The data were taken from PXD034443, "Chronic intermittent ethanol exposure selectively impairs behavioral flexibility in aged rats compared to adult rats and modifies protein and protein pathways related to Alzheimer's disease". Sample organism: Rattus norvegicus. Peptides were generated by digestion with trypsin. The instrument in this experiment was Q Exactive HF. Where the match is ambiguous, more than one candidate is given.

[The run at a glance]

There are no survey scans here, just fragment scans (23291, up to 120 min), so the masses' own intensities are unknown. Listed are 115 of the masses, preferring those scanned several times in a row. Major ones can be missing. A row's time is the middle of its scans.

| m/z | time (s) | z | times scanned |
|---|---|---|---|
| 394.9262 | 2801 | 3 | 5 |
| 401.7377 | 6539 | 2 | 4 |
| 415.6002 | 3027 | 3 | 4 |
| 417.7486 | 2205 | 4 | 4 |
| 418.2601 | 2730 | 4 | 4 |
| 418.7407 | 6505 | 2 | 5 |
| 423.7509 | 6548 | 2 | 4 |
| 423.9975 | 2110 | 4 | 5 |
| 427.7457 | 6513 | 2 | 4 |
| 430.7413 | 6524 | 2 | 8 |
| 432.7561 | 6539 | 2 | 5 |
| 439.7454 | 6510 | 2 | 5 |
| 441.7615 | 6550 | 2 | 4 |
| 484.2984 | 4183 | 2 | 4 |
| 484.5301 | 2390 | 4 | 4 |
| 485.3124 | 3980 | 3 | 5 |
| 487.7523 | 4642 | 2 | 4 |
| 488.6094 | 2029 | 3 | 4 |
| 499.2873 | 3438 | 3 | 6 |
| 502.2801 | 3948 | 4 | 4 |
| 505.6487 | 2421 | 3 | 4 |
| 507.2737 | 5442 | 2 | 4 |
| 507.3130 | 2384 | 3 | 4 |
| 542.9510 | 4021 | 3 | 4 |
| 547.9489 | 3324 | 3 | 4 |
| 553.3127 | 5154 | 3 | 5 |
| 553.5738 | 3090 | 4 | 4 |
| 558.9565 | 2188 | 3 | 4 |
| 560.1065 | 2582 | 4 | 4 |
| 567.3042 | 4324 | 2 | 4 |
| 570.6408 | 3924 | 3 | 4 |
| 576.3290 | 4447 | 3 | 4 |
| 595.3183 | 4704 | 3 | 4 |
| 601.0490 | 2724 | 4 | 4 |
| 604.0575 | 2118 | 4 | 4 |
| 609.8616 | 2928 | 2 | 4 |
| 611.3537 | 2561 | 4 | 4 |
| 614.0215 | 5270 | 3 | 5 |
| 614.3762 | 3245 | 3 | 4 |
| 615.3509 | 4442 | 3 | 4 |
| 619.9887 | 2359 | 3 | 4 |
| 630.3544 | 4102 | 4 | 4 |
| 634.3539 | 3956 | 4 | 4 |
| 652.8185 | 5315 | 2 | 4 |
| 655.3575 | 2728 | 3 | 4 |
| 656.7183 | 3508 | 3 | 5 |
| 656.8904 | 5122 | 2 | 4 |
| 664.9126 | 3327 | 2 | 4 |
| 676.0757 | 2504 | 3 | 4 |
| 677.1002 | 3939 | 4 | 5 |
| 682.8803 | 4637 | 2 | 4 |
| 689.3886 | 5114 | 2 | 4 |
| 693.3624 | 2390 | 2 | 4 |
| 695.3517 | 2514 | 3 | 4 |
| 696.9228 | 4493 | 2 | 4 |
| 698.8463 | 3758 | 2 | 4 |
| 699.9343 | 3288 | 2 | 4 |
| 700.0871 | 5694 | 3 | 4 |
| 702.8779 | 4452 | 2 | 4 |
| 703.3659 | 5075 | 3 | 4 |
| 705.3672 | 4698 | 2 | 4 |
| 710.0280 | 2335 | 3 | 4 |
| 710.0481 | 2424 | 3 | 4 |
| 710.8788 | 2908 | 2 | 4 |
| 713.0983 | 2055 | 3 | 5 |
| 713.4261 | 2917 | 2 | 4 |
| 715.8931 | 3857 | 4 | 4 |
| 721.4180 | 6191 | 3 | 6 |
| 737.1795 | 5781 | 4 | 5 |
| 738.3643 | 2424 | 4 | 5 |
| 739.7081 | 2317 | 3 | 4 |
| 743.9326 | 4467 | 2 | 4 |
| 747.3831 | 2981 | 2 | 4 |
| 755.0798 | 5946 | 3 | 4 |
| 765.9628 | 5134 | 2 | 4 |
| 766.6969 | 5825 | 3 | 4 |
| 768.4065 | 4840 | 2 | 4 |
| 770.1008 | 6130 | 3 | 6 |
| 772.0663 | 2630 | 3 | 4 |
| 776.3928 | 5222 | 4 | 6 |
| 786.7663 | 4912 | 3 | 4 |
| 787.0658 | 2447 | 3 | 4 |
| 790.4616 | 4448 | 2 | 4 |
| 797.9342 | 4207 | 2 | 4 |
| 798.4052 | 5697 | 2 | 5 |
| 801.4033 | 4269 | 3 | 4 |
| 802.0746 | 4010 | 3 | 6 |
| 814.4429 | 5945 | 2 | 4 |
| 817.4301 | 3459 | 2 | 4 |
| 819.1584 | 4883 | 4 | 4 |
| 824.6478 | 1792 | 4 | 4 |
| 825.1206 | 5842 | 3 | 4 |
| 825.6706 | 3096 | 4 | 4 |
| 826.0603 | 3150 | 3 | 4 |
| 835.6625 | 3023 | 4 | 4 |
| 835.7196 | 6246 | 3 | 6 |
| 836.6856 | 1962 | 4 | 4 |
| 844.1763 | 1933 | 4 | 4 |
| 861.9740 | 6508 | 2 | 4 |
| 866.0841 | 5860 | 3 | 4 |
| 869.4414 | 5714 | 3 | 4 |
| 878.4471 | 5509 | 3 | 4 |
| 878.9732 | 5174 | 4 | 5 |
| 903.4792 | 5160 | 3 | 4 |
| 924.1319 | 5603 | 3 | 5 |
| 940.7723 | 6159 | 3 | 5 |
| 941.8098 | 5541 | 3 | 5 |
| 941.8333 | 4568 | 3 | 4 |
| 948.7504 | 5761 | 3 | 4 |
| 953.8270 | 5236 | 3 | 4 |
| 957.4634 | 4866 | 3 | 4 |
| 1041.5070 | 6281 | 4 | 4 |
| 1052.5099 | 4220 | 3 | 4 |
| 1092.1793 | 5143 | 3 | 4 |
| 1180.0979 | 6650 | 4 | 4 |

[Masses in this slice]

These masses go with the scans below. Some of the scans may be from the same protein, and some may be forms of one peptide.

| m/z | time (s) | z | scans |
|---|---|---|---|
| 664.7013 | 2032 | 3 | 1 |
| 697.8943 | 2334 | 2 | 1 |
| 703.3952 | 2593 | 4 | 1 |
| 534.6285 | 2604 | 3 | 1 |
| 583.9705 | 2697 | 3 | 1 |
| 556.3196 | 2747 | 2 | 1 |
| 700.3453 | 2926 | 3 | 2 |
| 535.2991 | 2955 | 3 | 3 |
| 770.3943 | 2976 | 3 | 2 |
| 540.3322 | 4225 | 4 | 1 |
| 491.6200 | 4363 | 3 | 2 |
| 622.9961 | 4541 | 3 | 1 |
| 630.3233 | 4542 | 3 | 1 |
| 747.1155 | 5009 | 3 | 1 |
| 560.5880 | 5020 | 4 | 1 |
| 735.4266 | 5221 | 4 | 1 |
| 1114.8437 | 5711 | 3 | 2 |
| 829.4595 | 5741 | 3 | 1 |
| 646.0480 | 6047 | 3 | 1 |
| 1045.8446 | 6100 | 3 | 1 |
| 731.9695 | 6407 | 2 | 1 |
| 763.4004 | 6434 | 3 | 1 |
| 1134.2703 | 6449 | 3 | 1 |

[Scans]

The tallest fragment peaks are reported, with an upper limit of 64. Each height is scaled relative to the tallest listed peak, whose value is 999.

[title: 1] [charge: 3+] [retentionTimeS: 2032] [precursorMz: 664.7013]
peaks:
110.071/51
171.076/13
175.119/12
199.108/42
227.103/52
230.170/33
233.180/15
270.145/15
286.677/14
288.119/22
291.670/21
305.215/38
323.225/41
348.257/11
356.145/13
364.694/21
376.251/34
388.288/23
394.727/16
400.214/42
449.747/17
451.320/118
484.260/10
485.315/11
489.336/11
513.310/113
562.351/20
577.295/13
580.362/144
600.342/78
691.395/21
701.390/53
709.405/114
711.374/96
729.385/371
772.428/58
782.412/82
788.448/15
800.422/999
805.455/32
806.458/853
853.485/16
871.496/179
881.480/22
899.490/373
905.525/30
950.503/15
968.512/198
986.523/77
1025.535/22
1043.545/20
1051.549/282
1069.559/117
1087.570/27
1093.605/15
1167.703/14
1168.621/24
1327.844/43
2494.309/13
Peak assignments:
451.320,y1 +K(+304.21)
580.362,y2 +E
709.405,y3 +E
806.458,y4 +P
905.525,y5 +V
1093.605,y7 +ST
376.251,b1 +(+304.21)-A
513.310,b2 +H
600.342,b3 +S
729.385,b4 +E
800.422,b5 +A
899.490,b6 +V
986.523,b7 +S
1087.570,b8 +T
562.351,y2-H2O
691.395,y3-H2O
788.448,y4-H2O
394.727,y4-H2O²⁺
291.670,b3-H2O²⁺
711.374,b4-H2O
782.412,b5-H2O
881.480,b6-H2O
968.512,b7-H2O
1069.559,b8-H2O
1168.621,b9-H2O
348.257,a1
485.315,a2
701.390,a4
772.428,a5
871.496,a6
199.108,internal PE-CO
227.103,internal PE
288.119,internal SEA
356.145,internal PEE
110.071,immonium H
305.215,whole tag
Candidate: (+304.21)-AHSEAVSTVPEEK(+304.21), probability 99%

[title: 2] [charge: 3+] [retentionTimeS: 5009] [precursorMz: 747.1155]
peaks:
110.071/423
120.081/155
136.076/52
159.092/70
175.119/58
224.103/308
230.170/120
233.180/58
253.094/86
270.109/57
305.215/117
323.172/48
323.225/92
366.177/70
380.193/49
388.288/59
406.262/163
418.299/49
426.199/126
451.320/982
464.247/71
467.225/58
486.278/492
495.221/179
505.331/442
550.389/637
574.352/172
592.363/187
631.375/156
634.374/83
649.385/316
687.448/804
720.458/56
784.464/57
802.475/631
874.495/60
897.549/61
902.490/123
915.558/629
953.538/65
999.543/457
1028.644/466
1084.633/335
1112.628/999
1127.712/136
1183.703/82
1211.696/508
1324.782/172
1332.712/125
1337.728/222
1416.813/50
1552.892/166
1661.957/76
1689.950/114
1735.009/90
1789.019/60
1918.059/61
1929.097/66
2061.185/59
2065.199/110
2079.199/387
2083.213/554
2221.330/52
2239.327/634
Peak assignments:
451.320,y1 +K(+304.21)
550.389,y2 +V
687.448,y3 +H
802.475,y4 +D
915.558,y5 +L
1028.644,y6 +I
1127.712,y7 +V
1735.009,y14
406.262,b1 +(+304.21)-T
505.331,b2 +V
592.363,b3 +S
649.385,b4 +G
902.490,b7 +VN(-17.03)G
999.543,b8 +P
1112.628,b9 +L
1211.696,b10 +V
1324.782,b11 +I
1552.892,b13 +LD
1689.950,b14 +H
1789.019,b15 +V
784.464,y4-H2O
897.549,y5-H2O
574.352,b3-H2O
631.375,b4-H2O
874.495,a7
1084.633,a9
1183.703,a10
1661.957,a14
2239.327,precursor
253.094,internal DH
366.177,internal LDH
110.071,immonium H
305.215,whole tag
Candidate: (+304.21)-TVSGVN(-17.03)GPLVILDHVK(+304.21), probability 70%

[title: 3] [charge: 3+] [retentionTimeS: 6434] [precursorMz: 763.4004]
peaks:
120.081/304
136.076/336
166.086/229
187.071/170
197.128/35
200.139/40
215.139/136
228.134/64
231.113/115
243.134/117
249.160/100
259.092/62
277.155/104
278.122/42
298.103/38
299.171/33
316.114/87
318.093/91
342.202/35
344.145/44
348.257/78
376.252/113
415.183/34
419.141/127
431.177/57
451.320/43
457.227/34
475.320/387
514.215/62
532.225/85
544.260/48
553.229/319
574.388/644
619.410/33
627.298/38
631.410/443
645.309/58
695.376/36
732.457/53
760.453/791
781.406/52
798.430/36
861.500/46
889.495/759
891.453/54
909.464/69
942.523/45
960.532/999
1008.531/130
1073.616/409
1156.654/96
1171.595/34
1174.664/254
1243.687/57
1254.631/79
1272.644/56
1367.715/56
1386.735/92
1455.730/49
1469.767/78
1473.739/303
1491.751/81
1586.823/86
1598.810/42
Peak assignments:
166.086,y1 +F
376.252,b1 +(+304.21)-A
475.320,b2 +V
574.388,b3 +V
631.410,b4 +G
760.453,b5 +E
889.495,b6 +E
960.532,b7 +A
1073.616,b8 +L
1174.664,b9 +T
1491.751,b12 +SDD
942.523,b7-H2O
1156.654,b9-H2O
1243.687,b10-H2O
1473.739,b12-H2O
1586.823,b13-H2O
348.257,a1
732.457,a5
861.500,a6
187.071,internal GE
197.128,internal LT-H2O
215.139,internal LT
243.134,internal LE
249.160,internal LY-CO
259.092,internal EE
277.155,internal LY
298.103,internal GEE-H2O
316.114,internal GEE
318.093,internal SDD
342.202,internal DLL
344.145,internal DDL
415.183,internal VGEE
419.141,internal TSDD
431.177,internal SDDL
457.227,internal DDLL
120.081,immonium F
136.076,immonium Y
Candidate: (+304.21)-AVVGEEALTSDDLLYLEF, probability 99%

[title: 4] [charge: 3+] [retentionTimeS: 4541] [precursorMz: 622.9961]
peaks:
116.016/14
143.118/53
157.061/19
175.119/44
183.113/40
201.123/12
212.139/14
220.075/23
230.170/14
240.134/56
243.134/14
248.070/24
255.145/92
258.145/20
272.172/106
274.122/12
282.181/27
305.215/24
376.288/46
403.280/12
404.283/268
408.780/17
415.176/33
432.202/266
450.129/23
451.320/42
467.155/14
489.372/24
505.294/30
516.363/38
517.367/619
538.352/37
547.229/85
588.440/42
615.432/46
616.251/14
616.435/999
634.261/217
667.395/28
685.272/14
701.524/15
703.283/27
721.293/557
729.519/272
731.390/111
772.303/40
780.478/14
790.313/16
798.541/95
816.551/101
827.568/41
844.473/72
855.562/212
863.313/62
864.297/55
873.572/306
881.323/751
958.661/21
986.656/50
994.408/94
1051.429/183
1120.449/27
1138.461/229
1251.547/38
Peak assignments:
175.119,y1 +R
272.172,y2 +P
432.202,y3 +C(+57.02)
547.229,y4 +D
274.122,y4²⁺
634.261,y5 +S
721.293,y6 +S
881.323,y7 +C(+57.02)
994.408,y8 +L
1051.429,y9 +G
1138.461,y10 +S
1251.547,y11 +L
404.283,b1 +(+304.21)-V
517.367,b2 +I
616.435,b3 +V
729.519,b4 +L
816.551,b5 +S
873.572,b6 +G
986.656,b7 +L
255.145,y2-NH3
415.176,y3-NH3
616.251,y5-H2O
703.283,y6-H2O
863.313,y7-H2O
864.297,y7-NH3
1120.449,y10-H2O
798.541,b5-H2O
855.562,b6-H2O
376.288,a1
489.372,a2
588.440,a3
701.524,a4
958.661,a7
183.113,internal LS-H2O
201.123,internal LS
220.075,internal C(+57.02)S-CO
240.134,internal LSG-H2O
248.070,internal C(+57.02)S
258.145,internal LSG
450.129,internal C(+57.02)SSD
305.215,whole tag
Candidate: (+304.21)-VIVLSGLC(+57.02)SSDC(+57.02)PR, probability 99%
Looks chimeric with: (+304.21)-AEPEILELESK(+304.21) [z=3] - y1 451.320, b2 505.294, y2 538.352, y3 667.395, b4 731.390, y4 780.478, b5 844.473

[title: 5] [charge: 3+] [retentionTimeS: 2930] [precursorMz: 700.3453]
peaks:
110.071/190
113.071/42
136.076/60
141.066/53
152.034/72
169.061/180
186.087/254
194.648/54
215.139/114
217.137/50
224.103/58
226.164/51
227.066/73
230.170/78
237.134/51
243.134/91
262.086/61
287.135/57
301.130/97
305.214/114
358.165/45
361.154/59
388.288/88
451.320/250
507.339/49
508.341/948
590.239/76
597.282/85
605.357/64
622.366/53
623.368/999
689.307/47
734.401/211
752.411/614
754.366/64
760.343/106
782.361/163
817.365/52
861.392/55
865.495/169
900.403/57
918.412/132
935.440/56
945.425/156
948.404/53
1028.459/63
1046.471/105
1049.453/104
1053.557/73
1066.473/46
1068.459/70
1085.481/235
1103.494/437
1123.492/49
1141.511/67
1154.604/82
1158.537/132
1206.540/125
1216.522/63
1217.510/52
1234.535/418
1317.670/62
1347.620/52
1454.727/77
Peak assignments:
451.320,y1 +K(+304.21)
226.164,y1²⁺
508.341,y2 +G
623.368,y3 +D
752.411,y4 +E
865.495,y5 +L
1053.557,y7 +GM
1154.604,y8 +T
1317.670,y9 +Y
1454.727,y10 +H
186.087,b2 +GQ
287.135,b3 +T
782.361,b7
945.425,b8 +Y
1046.471,b9 +T
1103.494,b10 +G
1234.535,b11 +M
1347.620,b12 +L
605.357,y3-H2O
734.401,y4-H2O
169.061,b2-NH3
1028.459,b9-H2O
1085.481,b10-H2O
1216.522,b11-H2O
1217.510,b11-NH3
754.366,a7
1206.540,a11
215.139,internal LE-CO
237.134,internal VH
243.134,internal LE
262.086,internal TC(+57.02)
301.130,internal HY
361.154,internal TC(+57.02)V
110.071,immonium H
136.076,immonium Y
305.214,whole tag
Candidate: GQTC(+57.02)VVHYTGMLEDGK(+304.21), probability 99%

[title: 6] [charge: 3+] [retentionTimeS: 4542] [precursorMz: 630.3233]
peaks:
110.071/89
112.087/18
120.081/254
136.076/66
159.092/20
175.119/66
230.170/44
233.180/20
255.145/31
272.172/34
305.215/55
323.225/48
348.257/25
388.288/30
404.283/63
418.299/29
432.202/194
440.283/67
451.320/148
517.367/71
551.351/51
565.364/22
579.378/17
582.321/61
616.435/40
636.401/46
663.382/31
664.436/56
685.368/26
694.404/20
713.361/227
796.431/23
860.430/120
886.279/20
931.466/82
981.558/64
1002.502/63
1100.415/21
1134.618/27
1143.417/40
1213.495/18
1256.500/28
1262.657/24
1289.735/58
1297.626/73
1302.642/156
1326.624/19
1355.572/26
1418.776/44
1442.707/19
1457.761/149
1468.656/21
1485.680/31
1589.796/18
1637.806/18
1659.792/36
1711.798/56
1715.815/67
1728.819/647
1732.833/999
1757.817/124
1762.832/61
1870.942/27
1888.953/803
Peak assignments:
175.119,y1 +R
272.172,y2 +P
432.202,y3 +C(+57.02)
1485.680,y13
404.283,b1 +(+304.21)-V
517.367,b2 +I
616.435,b3 +V
1457.761,b11
255.145,y2-NH3
886.279,y7-NH3
1143.417,y10-NH3
1256.500,y11-NH3
1355.572,y12-NH3
1468.656,y13-NH3
1888.953,precursor
112.087,immonium R-NH3
305.215,whole tag
Candidate: (+304.21)-VIVLSGLC(+57.02)SSDC(+57.02)PR with a sodium ion in place of a proton (+21.982 Da) (unlocalised), probability 40%

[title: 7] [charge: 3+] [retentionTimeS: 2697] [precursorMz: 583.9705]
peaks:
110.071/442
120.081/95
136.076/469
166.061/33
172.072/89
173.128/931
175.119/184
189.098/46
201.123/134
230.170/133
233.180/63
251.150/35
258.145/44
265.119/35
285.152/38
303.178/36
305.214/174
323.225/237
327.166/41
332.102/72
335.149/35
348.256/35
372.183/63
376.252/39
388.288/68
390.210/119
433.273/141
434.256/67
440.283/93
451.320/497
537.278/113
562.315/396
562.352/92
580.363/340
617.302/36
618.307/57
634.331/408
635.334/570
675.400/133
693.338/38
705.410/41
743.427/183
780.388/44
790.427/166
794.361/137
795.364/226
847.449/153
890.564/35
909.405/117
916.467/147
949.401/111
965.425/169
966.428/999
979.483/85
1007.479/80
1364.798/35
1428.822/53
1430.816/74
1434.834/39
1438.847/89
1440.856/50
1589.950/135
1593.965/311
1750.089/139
Peak assignments:
451.320,y1 +K(+304.21)
580.363,y2 +E
743.427,y3 +Y
433.273,b1 +(+304.21)-Q
562.315,b2 +E
675.400,b3 +L
790.427,b4 +D
847.449,b5 +G
1007.479,b6 +C(+57.02)
562.352,y2-H2O
979.483,a6
136.076,immonium Y
305.214,whole tag
Candidate: (+304.21)-QELDGC(+57.02)YEK(+304.21), probability 99%

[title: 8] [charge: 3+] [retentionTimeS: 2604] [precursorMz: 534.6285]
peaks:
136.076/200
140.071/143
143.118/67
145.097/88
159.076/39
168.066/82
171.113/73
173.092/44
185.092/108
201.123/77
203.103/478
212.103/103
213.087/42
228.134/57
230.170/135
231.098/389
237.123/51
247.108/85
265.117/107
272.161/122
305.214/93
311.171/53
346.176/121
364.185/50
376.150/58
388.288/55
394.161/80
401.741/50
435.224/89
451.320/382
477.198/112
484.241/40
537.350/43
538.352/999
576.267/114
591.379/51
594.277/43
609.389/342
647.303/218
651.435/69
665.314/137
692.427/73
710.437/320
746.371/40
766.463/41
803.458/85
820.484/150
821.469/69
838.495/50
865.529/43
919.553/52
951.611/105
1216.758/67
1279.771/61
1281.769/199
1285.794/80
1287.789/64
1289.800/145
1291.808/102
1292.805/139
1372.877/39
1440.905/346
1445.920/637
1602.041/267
Peak assignments:
451.320,y1 +K(+304.21)
538.352,y2 +S
609.389,y3 +A
710.437,y4 +T
838.495,y5 +Q
231.098,b2 +TE
394.161,b3 +Y
594.277,b5 +TV
665.314,b6 +A
591.379,y3-H2O
692.427,y4-H2O
820.484,y5-H2O
821.469,y5-NH3
919.553,y6-H2O
213.087,b2-H2O
376.150,b3-H2O
477.198,b4-H2O
576.267,b5-H2O
647.303,b6-H2O
746.371,b7-H2O
203.103,a2
143.118,internal VA-CO
145.097,internal TA-CO
159.076,internal AS
171.113,internal VA
173.092,internal TA
201.123,internal TV
228.134,internal VQ
237.123,internal YT-CO
247.108,internal YT-H2O
265.117,internal YT
272.161,internal TVA
346.176,internal YTV-H2O
364.185,internal YTV
435.224,internal YTVA
136.076,immonium Y
305.214,whole tag
Candidate: TEYTVAVQTASK(+304.21), probability 99%

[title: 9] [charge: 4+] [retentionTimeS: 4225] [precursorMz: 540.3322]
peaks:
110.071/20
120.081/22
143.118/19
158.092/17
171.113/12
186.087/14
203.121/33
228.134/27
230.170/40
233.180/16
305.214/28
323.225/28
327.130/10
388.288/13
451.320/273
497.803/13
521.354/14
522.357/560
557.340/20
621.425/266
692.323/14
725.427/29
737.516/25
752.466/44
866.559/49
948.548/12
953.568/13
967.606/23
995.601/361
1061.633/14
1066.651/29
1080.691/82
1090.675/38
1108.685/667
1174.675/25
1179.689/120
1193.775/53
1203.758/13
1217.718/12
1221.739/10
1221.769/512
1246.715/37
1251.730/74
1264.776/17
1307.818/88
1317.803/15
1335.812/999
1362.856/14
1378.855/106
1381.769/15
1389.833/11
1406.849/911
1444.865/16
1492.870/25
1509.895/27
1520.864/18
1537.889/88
Peak assignments:
451.320,y1 +K(+304.21)
522.357,y2 +A
621.425,y3 +V
752.466,y4 +M
737.516,b1 +(+304.21)-K(+304.21)
866.559,b2 +E
995.601,b3 +E
1108.685,b4 +L
1221.769,b5 +L
1335.812,b6 +N
1406.849,b7 +A
1537.889,b8 +M
1090.675,b4-H2O
1203.758,b5-H2O
1317.803,b6-H2O
1389.833,b7-NH3
1520.864,b8-NH3
967.606,a3
1080.691,a4
1193.775,a5
1307.818,a6
1378.855,a7
1509.895,a8
143.118,internal VA-CO
158.092,internal NA-CO
171.113,internal VA
186.087,internal NA
228.134,internal LN
305.214,whole tag
Candidate: (+304.21)-K(+304.21)EELLNAMVAK(+304.21), probability 99%

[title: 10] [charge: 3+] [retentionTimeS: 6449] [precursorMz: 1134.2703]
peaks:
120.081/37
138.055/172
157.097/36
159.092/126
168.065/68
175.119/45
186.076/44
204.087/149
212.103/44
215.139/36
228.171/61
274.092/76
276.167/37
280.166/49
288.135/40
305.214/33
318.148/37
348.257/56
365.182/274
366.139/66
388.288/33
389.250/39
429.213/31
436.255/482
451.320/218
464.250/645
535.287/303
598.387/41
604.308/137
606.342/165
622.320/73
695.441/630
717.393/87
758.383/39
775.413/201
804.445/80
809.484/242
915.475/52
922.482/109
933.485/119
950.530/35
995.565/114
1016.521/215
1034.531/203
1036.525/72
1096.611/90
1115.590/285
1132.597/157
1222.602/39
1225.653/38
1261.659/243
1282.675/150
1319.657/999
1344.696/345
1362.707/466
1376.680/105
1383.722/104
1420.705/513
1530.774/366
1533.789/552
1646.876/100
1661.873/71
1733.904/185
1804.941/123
Peak assignments:
451.320,y1 +K(+304.21)
598.387,y2 +F
695.441,y3 +P
809.484,y4 +N
995.565,y5 +W
1096.611,y6 +T
1225.653,y7 +E
1282.675,y8 +G
1383.722,y9 +T
606.342,b3 +(+304.21)-ATE
804.445,b5 +PT
933.485,b6 +E
1034.531,b7 +T
1261.659,b9 +VQ
1362.707,b10 +T
1661.873,b12 +WI
915.475,b6-H2O
1016.521,b7-H2O
1115.590,b8-H2O
1344.696,b10-H2O
1530.774,b11-H2O
348.257,a1
212.103,internal NP
215.139,internal LT
288.135,internal TW
429.213,internal WIE
120.081,immonium F
159.092,immonium W
305.214,whole tag
Candidate: (+304.21)-ATEPTETVQTWIELLTGETWNPFK(+304.21) isolated at M+1, probability 99%

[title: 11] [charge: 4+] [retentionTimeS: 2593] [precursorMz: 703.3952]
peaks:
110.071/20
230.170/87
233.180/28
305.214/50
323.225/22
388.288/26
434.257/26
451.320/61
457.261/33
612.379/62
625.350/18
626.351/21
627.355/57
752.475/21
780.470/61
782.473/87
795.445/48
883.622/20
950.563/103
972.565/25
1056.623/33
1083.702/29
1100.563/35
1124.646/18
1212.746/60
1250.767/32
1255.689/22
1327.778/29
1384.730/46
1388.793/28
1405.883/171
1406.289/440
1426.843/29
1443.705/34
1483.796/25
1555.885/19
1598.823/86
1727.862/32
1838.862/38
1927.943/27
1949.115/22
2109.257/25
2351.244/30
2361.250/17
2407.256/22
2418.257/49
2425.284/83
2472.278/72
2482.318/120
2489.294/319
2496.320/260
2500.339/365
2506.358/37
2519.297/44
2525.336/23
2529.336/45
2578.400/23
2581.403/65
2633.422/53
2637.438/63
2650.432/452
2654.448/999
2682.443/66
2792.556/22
Peak assignments:
451.320,y1 +K(+304.21)
883.622,y2 +K(+304.21)
1083.702,y4 +AE
1212.746,y5 +E
1327.778,y6 +D
1426.843,y7 +V
1555.885,y8 +E
434.257,b1 +(+304.21)-E
1124.646,b4 +EEK(+304.21)
1255.689,b5 +M
1384.730,b6 +E
1483.796,b7 +V
1598.823,b8 +D
1727.862,b9 +E
1927.943,b11 +AE
305.214,whole tag
Candidate: (+304.21)-EEEK(+304.21)MEVDEAEK(+304.21)K(+304.21), probability 90%

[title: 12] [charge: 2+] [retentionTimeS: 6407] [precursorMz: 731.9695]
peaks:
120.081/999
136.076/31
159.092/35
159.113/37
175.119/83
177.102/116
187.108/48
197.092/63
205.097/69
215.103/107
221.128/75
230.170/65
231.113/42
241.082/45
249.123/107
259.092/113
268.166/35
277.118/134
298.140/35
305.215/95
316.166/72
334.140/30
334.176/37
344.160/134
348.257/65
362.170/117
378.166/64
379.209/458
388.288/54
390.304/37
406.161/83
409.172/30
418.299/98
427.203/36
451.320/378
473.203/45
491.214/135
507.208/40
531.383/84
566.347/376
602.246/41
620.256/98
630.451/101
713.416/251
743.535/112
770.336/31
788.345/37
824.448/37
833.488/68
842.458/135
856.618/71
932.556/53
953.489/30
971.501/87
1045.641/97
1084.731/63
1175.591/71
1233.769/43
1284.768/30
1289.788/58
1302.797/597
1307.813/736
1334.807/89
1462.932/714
Peak assignments:
175.119,y1 +R
379.209,y3 +GF
833.488,y7
932.556,y8 +V
1045.641,y9 +L
418.299,b1 +(+304.21)-L
531.383,b2 +L
630.451,b3 +V
743.535,b4 +L
856.618,b5 +L
1084.731,b7 +LD
390.304,a1
1462.932,precursor
120.081,immonium F
305.215,whole tag
Candidate: (+304.21)-LLVLLLDGFR, probability 99%

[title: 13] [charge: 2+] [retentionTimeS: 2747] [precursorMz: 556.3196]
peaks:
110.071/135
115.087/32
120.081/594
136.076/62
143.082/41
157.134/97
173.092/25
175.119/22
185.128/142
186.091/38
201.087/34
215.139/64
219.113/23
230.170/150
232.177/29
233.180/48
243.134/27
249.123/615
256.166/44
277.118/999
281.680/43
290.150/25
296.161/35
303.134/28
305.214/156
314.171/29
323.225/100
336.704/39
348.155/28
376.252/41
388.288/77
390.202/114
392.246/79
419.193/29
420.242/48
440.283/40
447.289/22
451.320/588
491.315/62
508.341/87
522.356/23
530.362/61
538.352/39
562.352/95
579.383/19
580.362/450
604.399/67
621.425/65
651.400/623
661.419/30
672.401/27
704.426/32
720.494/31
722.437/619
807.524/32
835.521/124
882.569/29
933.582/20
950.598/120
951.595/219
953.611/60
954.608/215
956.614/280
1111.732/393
Peak assignments:
451.320,y1 +K(+304.21)
580.362,y2 +E
651.400,y3 +A
722.437,y4 +A
835.521,y5 +I
277.118,b2 +FE
390.202,b3 +I
562.352,y2-H2O
704.426,y4-H2O
249.123,a2
115.087,internal AA-CO
143.082,internal AA
157.134,internal IA-CO
173.092,internal AE-CO
185.128,internal IA
201.087,internal AE
215.139,internal EI-CO
243.134,internal EI
256.166,internal IAA
296.161,internal EIA-H2O
314.171,internal EIA
120.081,immonium F
305.214,whole tag
Candidate: FEIAAEK(+304.21), probability 98%

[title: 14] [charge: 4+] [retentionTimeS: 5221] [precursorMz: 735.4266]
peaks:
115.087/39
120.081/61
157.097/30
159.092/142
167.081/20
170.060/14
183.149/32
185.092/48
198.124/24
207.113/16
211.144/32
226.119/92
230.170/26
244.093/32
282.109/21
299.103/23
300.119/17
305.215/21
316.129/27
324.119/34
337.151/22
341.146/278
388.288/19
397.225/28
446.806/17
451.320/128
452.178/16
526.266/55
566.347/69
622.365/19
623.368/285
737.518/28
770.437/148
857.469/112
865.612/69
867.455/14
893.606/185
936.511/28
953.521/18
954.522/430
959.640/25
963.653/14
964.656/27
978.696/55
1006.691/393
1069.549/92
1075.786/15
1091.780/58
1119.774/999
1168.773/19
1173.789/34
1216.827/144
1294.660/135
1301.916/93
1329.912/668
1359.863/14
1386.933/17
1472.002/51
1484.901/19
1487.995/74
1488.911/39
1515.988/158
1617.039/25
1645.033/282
Peak assignments:
451.320,y1 +K(+304.21)
566.347,y2 +D
623.368,y3 +G
770.437,y4 +F
857.469,y5 +S
954.522,y6 +P
1069.549,y7 +D
1294.660,y9 +PQ
737.518,b1 +(+304.21)-K(+304.21)
893.606,b3 +GV
1006.691,b4 +I
1119.774,b5 +L
1216.827,b6 +P
1329.912,b7 +I
1515.988,b8 +W
1645.033,b9 +E
936.511,y6-H2O
865.612,a3
978.696,a4
1091.780,a5
1301.916,a7
1487.995,a8
1617.039,a9
157.097,internal GV
167.081,internal PS-H2O
183.149,internal LP-CO
185.092,internal PS
198.124,internal PQ-CO
211.144,internal LP
226.119,internal PQ
244.093,internal QD
282.109,internal DPS-H2O
300.119,internal DPS
316.129,internal WE
341.146,internal PQD
397.225,internal PIW
526.266,internal PIWE
120.081,immonium F
159.092,immonium W
305.215,whole tag
Candidate: (+304.21)-K(+304.21)GVILPIWEPQDPSFGDK(+304.21), probability 99%

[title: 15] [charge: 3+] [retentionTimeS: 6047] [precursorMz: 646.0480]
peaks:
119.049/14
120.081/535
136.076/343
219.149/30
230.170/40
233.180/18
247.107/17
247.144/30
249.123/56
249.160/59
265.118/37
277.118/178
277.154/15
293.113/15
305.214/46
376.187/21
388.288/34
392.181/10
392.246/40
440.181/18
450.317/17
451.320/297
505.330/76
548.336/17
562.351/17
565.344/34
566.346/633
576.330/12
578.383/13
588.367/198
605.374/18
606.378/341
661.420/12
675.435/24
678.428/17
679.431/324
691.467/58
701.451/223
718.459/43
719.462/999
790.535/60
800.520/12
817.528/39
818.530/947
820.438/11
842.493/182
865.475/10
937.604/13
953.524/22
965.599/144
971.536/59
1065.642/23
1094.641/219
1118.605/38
Peak assignments:
451.320,y1 +K(+304.21)
566.346,y2 +D
679.431,y3 +L
842.493,y4 +Y
971.536,y5 +E
1118.605,y6 +F
392.246,b1 +(+304.21)-S
505.330,b2 +L
606.378,b3 +T
719.462,b4 +L
818.530,b5 +V
965.599,b6 +F
1094.641,b7 +E
548.336,y2-H2O
661.420,y3-H2O
953.524,y5-H2O
588.367,b3-H2O
701.451,b4-H2O
800.520,b5-H2O
578.383,a3
691.467,a4
790.535,a5
937.604,a6
219.149,internal VF-CO
247.144,internal VF
249.123,internal FE-CO
249.160,internal YL-CO
265.118,internal EY-CO
277.118,internal FE
277.154,internal YL
293.113,internal EY
376.187,internal VFE
392.181,internal YLD
440.181,internal FEY
120.081,immonium F
136.076,immonium Y
305.214,whole tag
Candidate: (+304.21)-SLTLVFEYLDK(+304.21), probability 99%

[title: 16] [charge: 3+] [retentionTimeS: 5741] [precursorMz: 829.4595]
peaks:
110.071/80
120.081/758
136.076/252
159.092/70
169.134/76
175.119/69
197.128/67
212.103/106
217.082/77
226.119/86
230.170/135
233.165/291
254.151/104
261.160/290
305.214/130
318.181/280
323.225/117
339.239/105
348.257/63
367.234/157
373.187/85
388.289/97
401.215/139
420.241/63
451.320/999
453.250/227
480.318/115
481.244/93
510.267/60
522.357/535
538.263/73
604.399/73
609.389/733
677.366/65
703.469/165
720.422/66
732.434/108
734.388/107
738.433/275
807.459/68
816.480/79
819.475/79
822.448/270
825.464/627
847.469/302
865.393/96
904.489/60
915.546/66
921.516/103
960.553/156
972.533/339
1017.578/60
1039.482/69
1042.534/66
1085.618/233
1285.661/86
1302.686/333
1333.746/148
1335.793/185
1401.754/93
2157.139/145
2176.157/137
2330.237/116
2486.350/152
Peak assignments:
451.320,y1 +K(+304.21)
522.357,y2 +A
609.389,y3 +S
738.433,y4 +E
825.464,y5 +S
972.533,y6 +F
1085.618,y7 +L
261.160,b2 +IF
318.181,b3 +G
481.244,b4 +Y
677.366,b6 +PV
734.388,b7 +G
847.469,b8 +I
960.553,b9 +I
1017.578,b10 +G
1302.686,b13 +NNG
1401.754,b14 +V
720.422,y4-H2O
807.459,y5-H2O
1285.661,b13-NH3
233.165,a2
453.250,a4
819.475,a8
2486.350,precursor
169.134,internal PV-CO
197.128,internal PV
217.082,internal SE
254.151,internal PVG
367.234,internal PVGI
480.318,internal PVGII
120.081,immonium F
136.076,immonium Y
305.214,whole tag
Candidate: IFGYPVGIIGNNGVLFSESAK(+304.21), probability 99%

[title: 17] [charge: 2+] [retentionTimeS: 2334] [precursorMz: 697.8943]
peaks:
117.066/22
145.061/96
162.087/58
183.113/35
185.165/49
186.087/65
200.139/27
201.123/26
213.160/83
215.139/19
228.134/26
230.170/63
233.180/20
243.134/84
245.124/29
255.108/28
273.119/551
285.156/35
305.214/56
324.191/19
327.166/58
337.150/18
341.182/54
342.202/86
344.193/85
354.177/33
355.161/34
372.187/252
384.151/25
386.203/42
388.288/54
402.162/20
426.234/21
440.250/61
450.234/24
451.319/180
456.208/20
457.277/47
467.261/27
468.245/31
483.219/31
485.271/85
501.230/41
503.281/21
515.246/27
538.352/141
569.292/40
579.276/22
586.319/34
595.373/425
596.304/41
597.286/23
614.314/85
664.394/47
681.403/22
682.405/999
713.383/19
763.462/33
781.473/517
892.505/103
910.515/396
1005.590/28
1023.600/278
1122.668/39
Peak assignments:
451.319,y1 +K(+304.21)
538.352,y2 +S
595.373,y3 +G
682.405,y4 +S
781.473,y5 +V
910.515,y6 +E
1023.600,y7 +L
1122.668,y8 +V
145.061,b2 +SG
273.119,b3 +Q
372.187,b4 +V
485.271,b5 +L
614.314,b6 +E
713.383,b7 +V
664.394,y4-H2O
763.462,y5-H2O
892.505,y6-H2O
1005.590,y7-H2O
255.108,b3-H2O
354.177,b4-H2O
355.161,b4-NH3
467.261,b5-H2O
468.245,b5-NH3
596.304,b6-H2O
597.286,b6-NH3
117.066,a2
245.124,a3
344.193,a4
457.277,a5
586.319,a6
185.165,internal VL-CO
186.087,internal GQ
200.139,internal QV-CO
213.160,internal VL
215.139,internal LE-CO
228.134,internal QV
243.134,internal LE
285.156,internal GQV
324.191,internal VLE-H2O
342.202,internal VLE
305.214,whole tag
Candidate: SGQVLEVSGSK(+304.21), probability 99%

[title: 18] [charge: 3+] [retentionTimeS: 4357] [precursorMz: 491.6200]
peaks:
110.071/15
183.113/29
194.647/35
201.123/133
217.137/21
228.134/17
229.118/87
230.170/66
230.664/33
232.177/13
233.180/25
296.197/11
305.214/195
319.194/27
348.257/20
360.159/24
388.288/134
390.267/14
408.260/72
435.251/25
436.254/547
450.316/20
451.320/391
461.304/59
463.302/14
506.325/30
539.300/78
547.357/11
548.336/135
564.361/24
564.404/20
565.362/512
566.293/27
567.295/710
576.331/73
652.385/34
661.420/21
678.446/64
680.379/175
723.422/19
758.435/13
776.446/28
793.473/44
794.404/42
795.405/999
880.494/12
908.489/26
Peak assignments:
451.320,y1 +K(+304.21)
565.362,y2 +N
678.446,y3 +L
793.473,y4 +D
436.254,b1 +(+304.21)-M
567.295,b2 +M
680.379,b3 +L
795.405,b4 +D
908.489,b5 +L
548.336,y2-NH3
661.420,y3-NH3
776.446,y4-NH3
408.260,a1
539.300,a2
652.385,a3
880.494,a5
201.123,internal LD-CO
228.134,internal LN
229.118,internal LD
360.159,internal MLD
305.214,whole tag
Candidate: (+304.21)-MMLDLNK(+304.21), probability 99%

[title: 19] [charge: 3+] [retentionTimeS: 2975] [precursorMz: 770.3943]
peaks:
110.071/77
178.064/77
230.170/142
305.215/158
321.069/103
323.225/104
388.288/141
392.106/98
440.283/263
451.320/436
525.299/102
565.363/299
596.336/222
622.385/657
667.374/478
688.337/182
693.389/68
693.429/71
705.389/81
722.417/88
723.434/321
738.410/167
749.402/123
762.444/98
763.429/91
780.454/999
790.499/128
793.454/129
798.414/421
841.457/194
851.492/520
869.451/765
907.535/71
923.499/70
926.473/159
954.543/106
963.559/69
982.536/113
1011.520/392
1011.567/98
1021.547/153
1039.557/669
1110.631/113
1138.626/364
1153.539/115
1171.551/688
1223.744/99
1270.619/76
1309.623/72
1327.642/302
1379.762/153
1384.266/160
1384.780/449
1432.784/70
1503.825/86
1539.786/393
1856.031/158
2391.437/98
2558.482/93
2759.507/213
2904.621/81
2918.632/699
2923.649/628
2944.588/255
Peak assignments:
451.320,y1 +K(+304.21)
565.363,y2 +N
622.385,y3 +G
723.434,y4 +T
780.454,y5 +G
851.492,y6 +A
1011.520,y7 +C(+57.02)
1171.551,y8 +C(+57.02)
1270.619,y9 +V
1327.642,y10 +G
525.299,b2 +(+304.21)-YG
596.336,b3 +A
667.374,b4 +A
798.414,b5 +M
869.451,b6 +A
982.536,b7 +L
1039.557,b8 +G
1138.626,b9 +V
762.444,y5-H2O
763.429,y5-NH3
1153.539,y8-H2O
1309.623,y10-H2O
1021.547,b8-H2O
440.283,a1
841.457,a6
954.543,a7
1011.567,a8
1110.631,a9
321.069,internal C(+57.02)C(+57.02)
392.106,internal C(+57.02)C(+57.02)A
305.215,whole tag
Candidate: (+304.21)-YGAAMALGVC(+57.02)C(+57.02)AGTGNK(+304.21), probability 99%

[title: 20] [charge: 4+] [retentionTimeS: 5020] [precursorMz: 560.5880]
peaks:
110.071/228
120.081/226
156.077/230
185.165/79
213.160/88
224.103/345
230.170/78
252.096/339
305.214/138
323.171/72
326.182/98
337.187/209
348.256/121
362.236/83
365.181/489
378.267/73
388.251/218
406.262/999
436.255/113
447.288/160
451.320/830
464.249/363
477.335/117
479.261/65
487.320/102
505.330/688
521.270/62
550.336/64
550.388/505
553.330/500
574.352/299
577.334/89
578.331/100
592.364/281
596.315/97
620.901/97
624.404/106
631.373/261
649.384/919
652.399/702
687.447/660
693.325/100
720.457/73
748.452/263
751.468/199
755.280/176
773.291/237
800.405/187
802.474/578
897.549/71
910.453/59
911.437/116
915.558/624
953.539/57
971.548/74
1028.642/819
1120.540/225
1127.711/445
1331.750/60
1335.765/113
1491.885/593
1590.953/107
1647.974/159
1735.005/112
Peak assignments:
451.320,y1 +K(+304.21)
550.388,y2 +V
687.447,y3 +H
802.474,y4 +D
915.558,y5 +L
1028.642,y6 +I
1127.711,y7 +V
620.901,y8²⁺ +L
1491.885,y11 +N(-17.03)GP
1590.953,y12 +V
1647.974,y13 +G
1735.005,y14 +S
406.262,b1 +(+304.21)-T
505.330,b2 +V
592.364,b3 +S
649.384,b4 +G
748.452,b5 +V
897.549,y5-H2O
487.320,b2-H2O
574.352,b3-H2O
631.373,b4-H2O
378.267,a1
477.335,a2
720.457,a5
185.165,internal LV-CO
213.160,internal LV
252.096,internal N(-17.03)GP
365.181,internal N(-17.03)GPL
479.261,internal ILDH
110.071,immonium H
305.214,whole tag
Candidate: (+304.21)-TVSGVN(-17.03)GPLVILDHVK(+304.21), probability 70%

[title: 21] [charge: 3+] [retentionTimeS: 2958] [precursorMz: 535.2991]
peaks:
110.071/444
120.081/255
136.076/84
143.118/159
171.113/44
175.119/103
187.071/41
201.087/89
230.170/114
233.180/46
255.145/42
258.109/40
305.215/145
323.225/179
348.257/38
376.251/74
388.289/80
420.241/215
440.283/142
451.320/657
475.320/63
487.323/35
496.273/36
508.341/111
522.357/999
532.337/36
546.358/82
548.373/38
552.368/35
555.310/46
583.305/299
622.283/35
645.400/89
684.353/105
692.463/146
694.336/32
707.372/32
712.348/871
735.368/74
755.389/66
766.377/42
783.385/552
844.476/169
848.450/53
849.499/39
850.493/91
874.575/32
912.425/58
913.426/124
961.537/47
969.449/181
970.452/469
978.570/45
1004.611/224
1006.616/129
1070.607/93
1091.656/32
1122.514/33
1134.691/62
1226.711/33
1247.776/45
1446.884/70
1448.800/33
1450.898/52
Peak assignments:
451.320,y1 +K(+304.21)
522.357,y2 +A
692.463,y4 +GI
420.241,b1 +(+304.21)-D
583.305,b2 +Y
712.348,b3 +E
783.385,b4 +A
912.425,b5 +E
969.449,b6 +G
694.336,b3-H2O
555.310,a2
684.353,a3
755.389,a4
143.118,internal GI-CO
171.113,internal GI
187.071,internal EG
201.087,internal EA
258.109,internal AEG
136.076,immonium Y
305.215,whole tag
Candidate: (+304.21)-DYEAEGIAK(+304.21), probability 99%

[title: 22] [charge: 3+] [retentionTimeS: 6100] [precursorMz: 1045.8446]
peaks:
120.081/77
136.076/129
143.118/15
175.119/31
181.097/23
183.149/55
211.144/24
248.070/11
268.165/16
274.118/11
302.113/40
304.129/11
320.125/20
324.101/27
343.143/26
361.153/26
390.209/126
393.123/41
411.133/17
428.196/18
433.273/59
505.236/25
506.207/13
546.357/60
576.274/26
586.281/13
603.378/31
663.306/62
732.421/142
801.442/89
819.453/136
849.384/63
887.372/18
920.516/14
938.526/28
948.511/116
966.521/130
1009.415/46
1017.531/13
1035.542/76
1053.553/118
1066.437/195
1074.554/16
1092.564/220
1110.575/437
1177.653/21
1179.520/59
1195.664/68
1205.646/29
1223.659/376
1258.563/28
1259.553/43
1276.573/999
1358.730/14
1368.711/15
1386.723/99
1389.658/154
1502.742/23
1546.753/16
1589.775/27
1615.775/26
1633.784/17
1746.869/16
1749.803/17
Peak assignments:
175.119,y1 +R
390.209,y3 +SQ
505.236,y4 +D
576.274,y5 +A
663.306,y6 +S
849.384,y7 +W
1009.415,y8 +C(+57.02)
1066.437,y9 +G
1179.520,y10 +L
1276.573,y11 +P
1389.658,y12 +L
1502.742,y13 +L
1589.775,y14 +S
1749.803,y15 +C(+57.02)
433.273,b1 +(+304.21)-Q
546.357,b2 +L
603.378,b3 +G
732.421,b4 +E
819.453,b5 +S
966.521,b6 +F
1053.553,b7 +S
1110.575,b8 +G
1223.659,b9 +I
1386.723,b10 +Y
1546.753,b11 +C(+57.02)
1633.784,b12 +S
1746.869,b13 +L
1258.563,y11-H2O
1259.553,y11-NH3
801.442,b5-H2O
948.511,b6-H2O
1035.542,b7-H2O
1092.564,b8-H2O
1205.646,b9-H2O
1368.711,b10-H2O
1615.775,b12-H2O
938.526,a6
1195.664,a9
1358.730,a10
183.149,internal LP-CO
211.144,internal LP
248.070,internal C(+57.02)S
268.165,internal PLG
274.118,internal WS
324.101,internal YC(+57.02)
343.143,internal C(+57.02)SL-H2O
361.153,internal C(+57.02)SL
393.123,internal YC(+57.02)S-H2O
411.133,internal YC(+57.02)S
428.196,internal PLGC(+57.02)
120.081,immonium F
136.076,immonium Y
Candidate: (+304.21)-QLGESFSGIYC(+57.02)SLLPLGC(+57.02)WSADSQR, probability 99%

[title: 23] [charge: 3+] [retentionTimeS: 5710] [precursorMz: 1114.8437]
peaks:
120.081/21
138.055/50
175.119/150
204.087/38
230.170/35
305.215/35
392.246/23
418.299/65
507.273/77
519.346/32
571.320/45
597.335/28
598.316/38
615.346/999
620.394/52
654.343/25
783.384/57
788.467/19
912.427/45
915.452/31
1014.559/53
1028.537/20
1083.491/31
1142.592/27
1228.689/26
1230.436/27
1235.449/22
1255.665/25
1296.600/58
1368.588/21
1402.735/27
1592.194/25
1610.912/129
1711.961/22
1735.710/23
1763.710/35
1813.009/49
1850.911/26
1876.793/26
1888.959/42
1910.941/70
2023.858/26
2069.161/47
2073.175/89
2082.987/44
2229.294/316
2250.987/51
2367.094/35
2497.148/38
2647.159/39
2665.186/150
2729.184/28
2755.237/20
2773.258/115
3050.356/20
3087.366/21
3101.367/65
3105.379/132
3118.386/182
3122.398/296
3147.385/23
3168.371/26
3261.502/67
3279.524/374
Peak assignments:
175.119,y1 +R
615.346,y5
915.452,y8 +AND
1028.537,y9 +L
1255.665,y11 +LN
1402.735,y12 +F
1888.959,y16
392.246,b1 +(+304.21)-S
507.273,b2 +D
654.343,b3 +F
783.384,b4 +E
912.427,b5 +E
1083.491,b7 +NG
597.335,y5-H2O
598.316,y5-NH3
2367.094,y21-CH4SO
1763.710,b13-CH4SO
1876.793,b14-CH4SO
2023.858,b15-CH4SO
2250.987,b17-CH4SO
120.081,immonium F
305.215,whole tag
Candidate: (+304.21)-SDFEENGSM(+15.99)DNVC(+57.02)LFLNLANDPTIER + a sodium ion in place of a proton (+21.982 Da) (site open), probability 90%

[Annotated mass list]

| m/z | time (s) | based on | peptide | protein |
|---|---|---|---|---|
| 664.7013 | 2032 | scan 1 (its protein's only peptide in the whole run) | (+304.21)-AHSEAVSTVPEEK(+304.21) | KIAA1671 homolog (A0A0G2JZ88) (rests on one peptide) |
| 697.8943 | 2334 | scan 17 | SGQVLEVSGSK(+304.21) | Atp6v1b2 |
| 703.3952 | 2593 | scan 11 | (+304.21)-EEEK(+304.21)MEVDEAEK(+304.21)K(+304.21) | Psmd1 |
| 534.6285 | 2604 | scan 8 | TEYTVAVQTASK(+304.21) | Phyhipl |
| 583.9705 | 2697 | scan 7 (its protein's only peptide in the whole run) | (+304.21)-QELDGC(+57.02)YEK(+304.21) | Amot (rests on one peptide) |
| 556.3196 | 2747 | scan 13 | FEIAAEK(+304.21) | Phyhipl |
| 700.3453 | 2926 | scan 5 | GQTC(+57.02)VVHYTGMLEDGK(+304.21) | Fkbp1a |
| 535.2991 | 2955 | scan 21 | (+304.21)-DYEAEGIAK(+304.21) | Mccc2 |
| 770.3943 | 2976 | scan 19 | (+304.21)-YGAAMALGVC(+57.02)C(+57.02)AGTGNK(+304.21) | Psmd1 |
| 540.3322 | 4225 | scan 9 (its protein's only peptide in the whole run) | (+304.21)-K(+304.21)EELLNAMVAK(+304.21) | Coro7 (rests on one peptide) |
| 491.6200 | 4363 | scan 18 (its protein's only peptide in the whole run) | (+304.21)-MMLDLNK(+304.21) | Hadhb (rests on one peptide) |
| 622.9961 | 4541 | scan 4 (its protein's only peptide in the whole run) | (+304.21)-VIVLSGLC(+57.02)SSDC(+57.02)PR | Itfg1 (rests on one peptide) |
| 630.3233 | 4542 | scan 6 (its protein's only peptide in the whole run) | (+304.21)-VIVLSGLC(+57.02)SSDC(+57.02)PR with a sodium ion in place of a proton (+21.982 Da); the site is not settled (only a guess) | Itfg1, if the peptide is right (rests on one peptide) |
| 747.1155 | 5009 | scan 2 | (+304.21)-TVSGVN(-17.03)GPLVILDHVK(+304.21) (uncertain) | Atp6v1b2, if the peptide is right |
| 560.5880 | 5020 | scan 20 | (+304.21)-TVSGVN(-17.03)GPLVILDHVK(+304.21) (uncertain) | Atp6v1b2, if the peptide is right |
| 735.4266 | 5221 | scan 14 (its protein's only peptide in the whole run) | (+304.21)-K(+304.21)GVILPIWEPQDPSFGDK(+304.21) | Slc8a1 (rests on one peptide) |
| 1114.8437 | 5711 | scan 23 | (+304.21)-SDFEENGSM(+15.99)DNVC(+57.02)LFLNLANDPTIER and a sodium ion in place of a proton (+21.982 Da), position not fixed by the fragments | Atp6v1b2 |
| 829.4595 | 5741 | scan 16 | IFGYPVGIIGNNGVLFSESAK(+304.21) | Mccc2 |
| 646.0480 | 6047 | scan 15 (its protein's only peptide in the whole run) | (+304.21)-SLTLVFEYLDK(+304.21) | Usp11 (or a close relative) (rests on one peptide) |
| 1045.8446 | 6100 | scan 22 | (+304.21)-QLGESFSGIYC(+57.02)SLLPLGC(+57.02)WSADSQR | Apeh |
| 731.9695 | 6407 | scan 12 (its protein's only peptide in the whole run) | (+304.21)-LLVLLLDGFR | Enpp6 (rests on one peptide) |
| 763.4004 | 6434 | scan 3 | (+304.21)-AVVGEEALTSDDLLYLEF | Atp6v1b2 |
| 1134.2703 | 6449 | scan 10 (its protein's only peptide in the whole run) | (+304.21)-ATEPTETVQTWIELLTGETWNPFK(+304.21) isolated at M+1 | Golph3l (rests on one peptide) |

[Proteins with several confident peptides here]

- Scans 3, 17 and 23: 3 peptides of V-type proton ATPase subunit B, brain isoform (Atp6v1b2, P62815). These scans cover residues 83-93, 246-271 and 437-454 of its 511 residues. Scans 2 and 20 may belong here too.
- Scans 8 and 13: 2 peptides of Phytanoyl-CoA hydroxylase-interacting protein-like (Phyhipl, Q6AYN4). These scans cover residues 127-138 and 251-257 of its 375 residues.
- Scans 11 and 19: 2 peptides of 26S proteasome non-ATPase regulatory subunit 1 (Psmd1, O88761). These scans cover residues 650-666 and 850-862 of its 953 residues.
- Scans 16 and 21: 2 peptides of Methylcrotonoyl-CoA carboxylase beta chain, mitochondrial (Mccc2, Q5XIT9). These scans cover residues 362-382 and 412-420 of its 563 residues.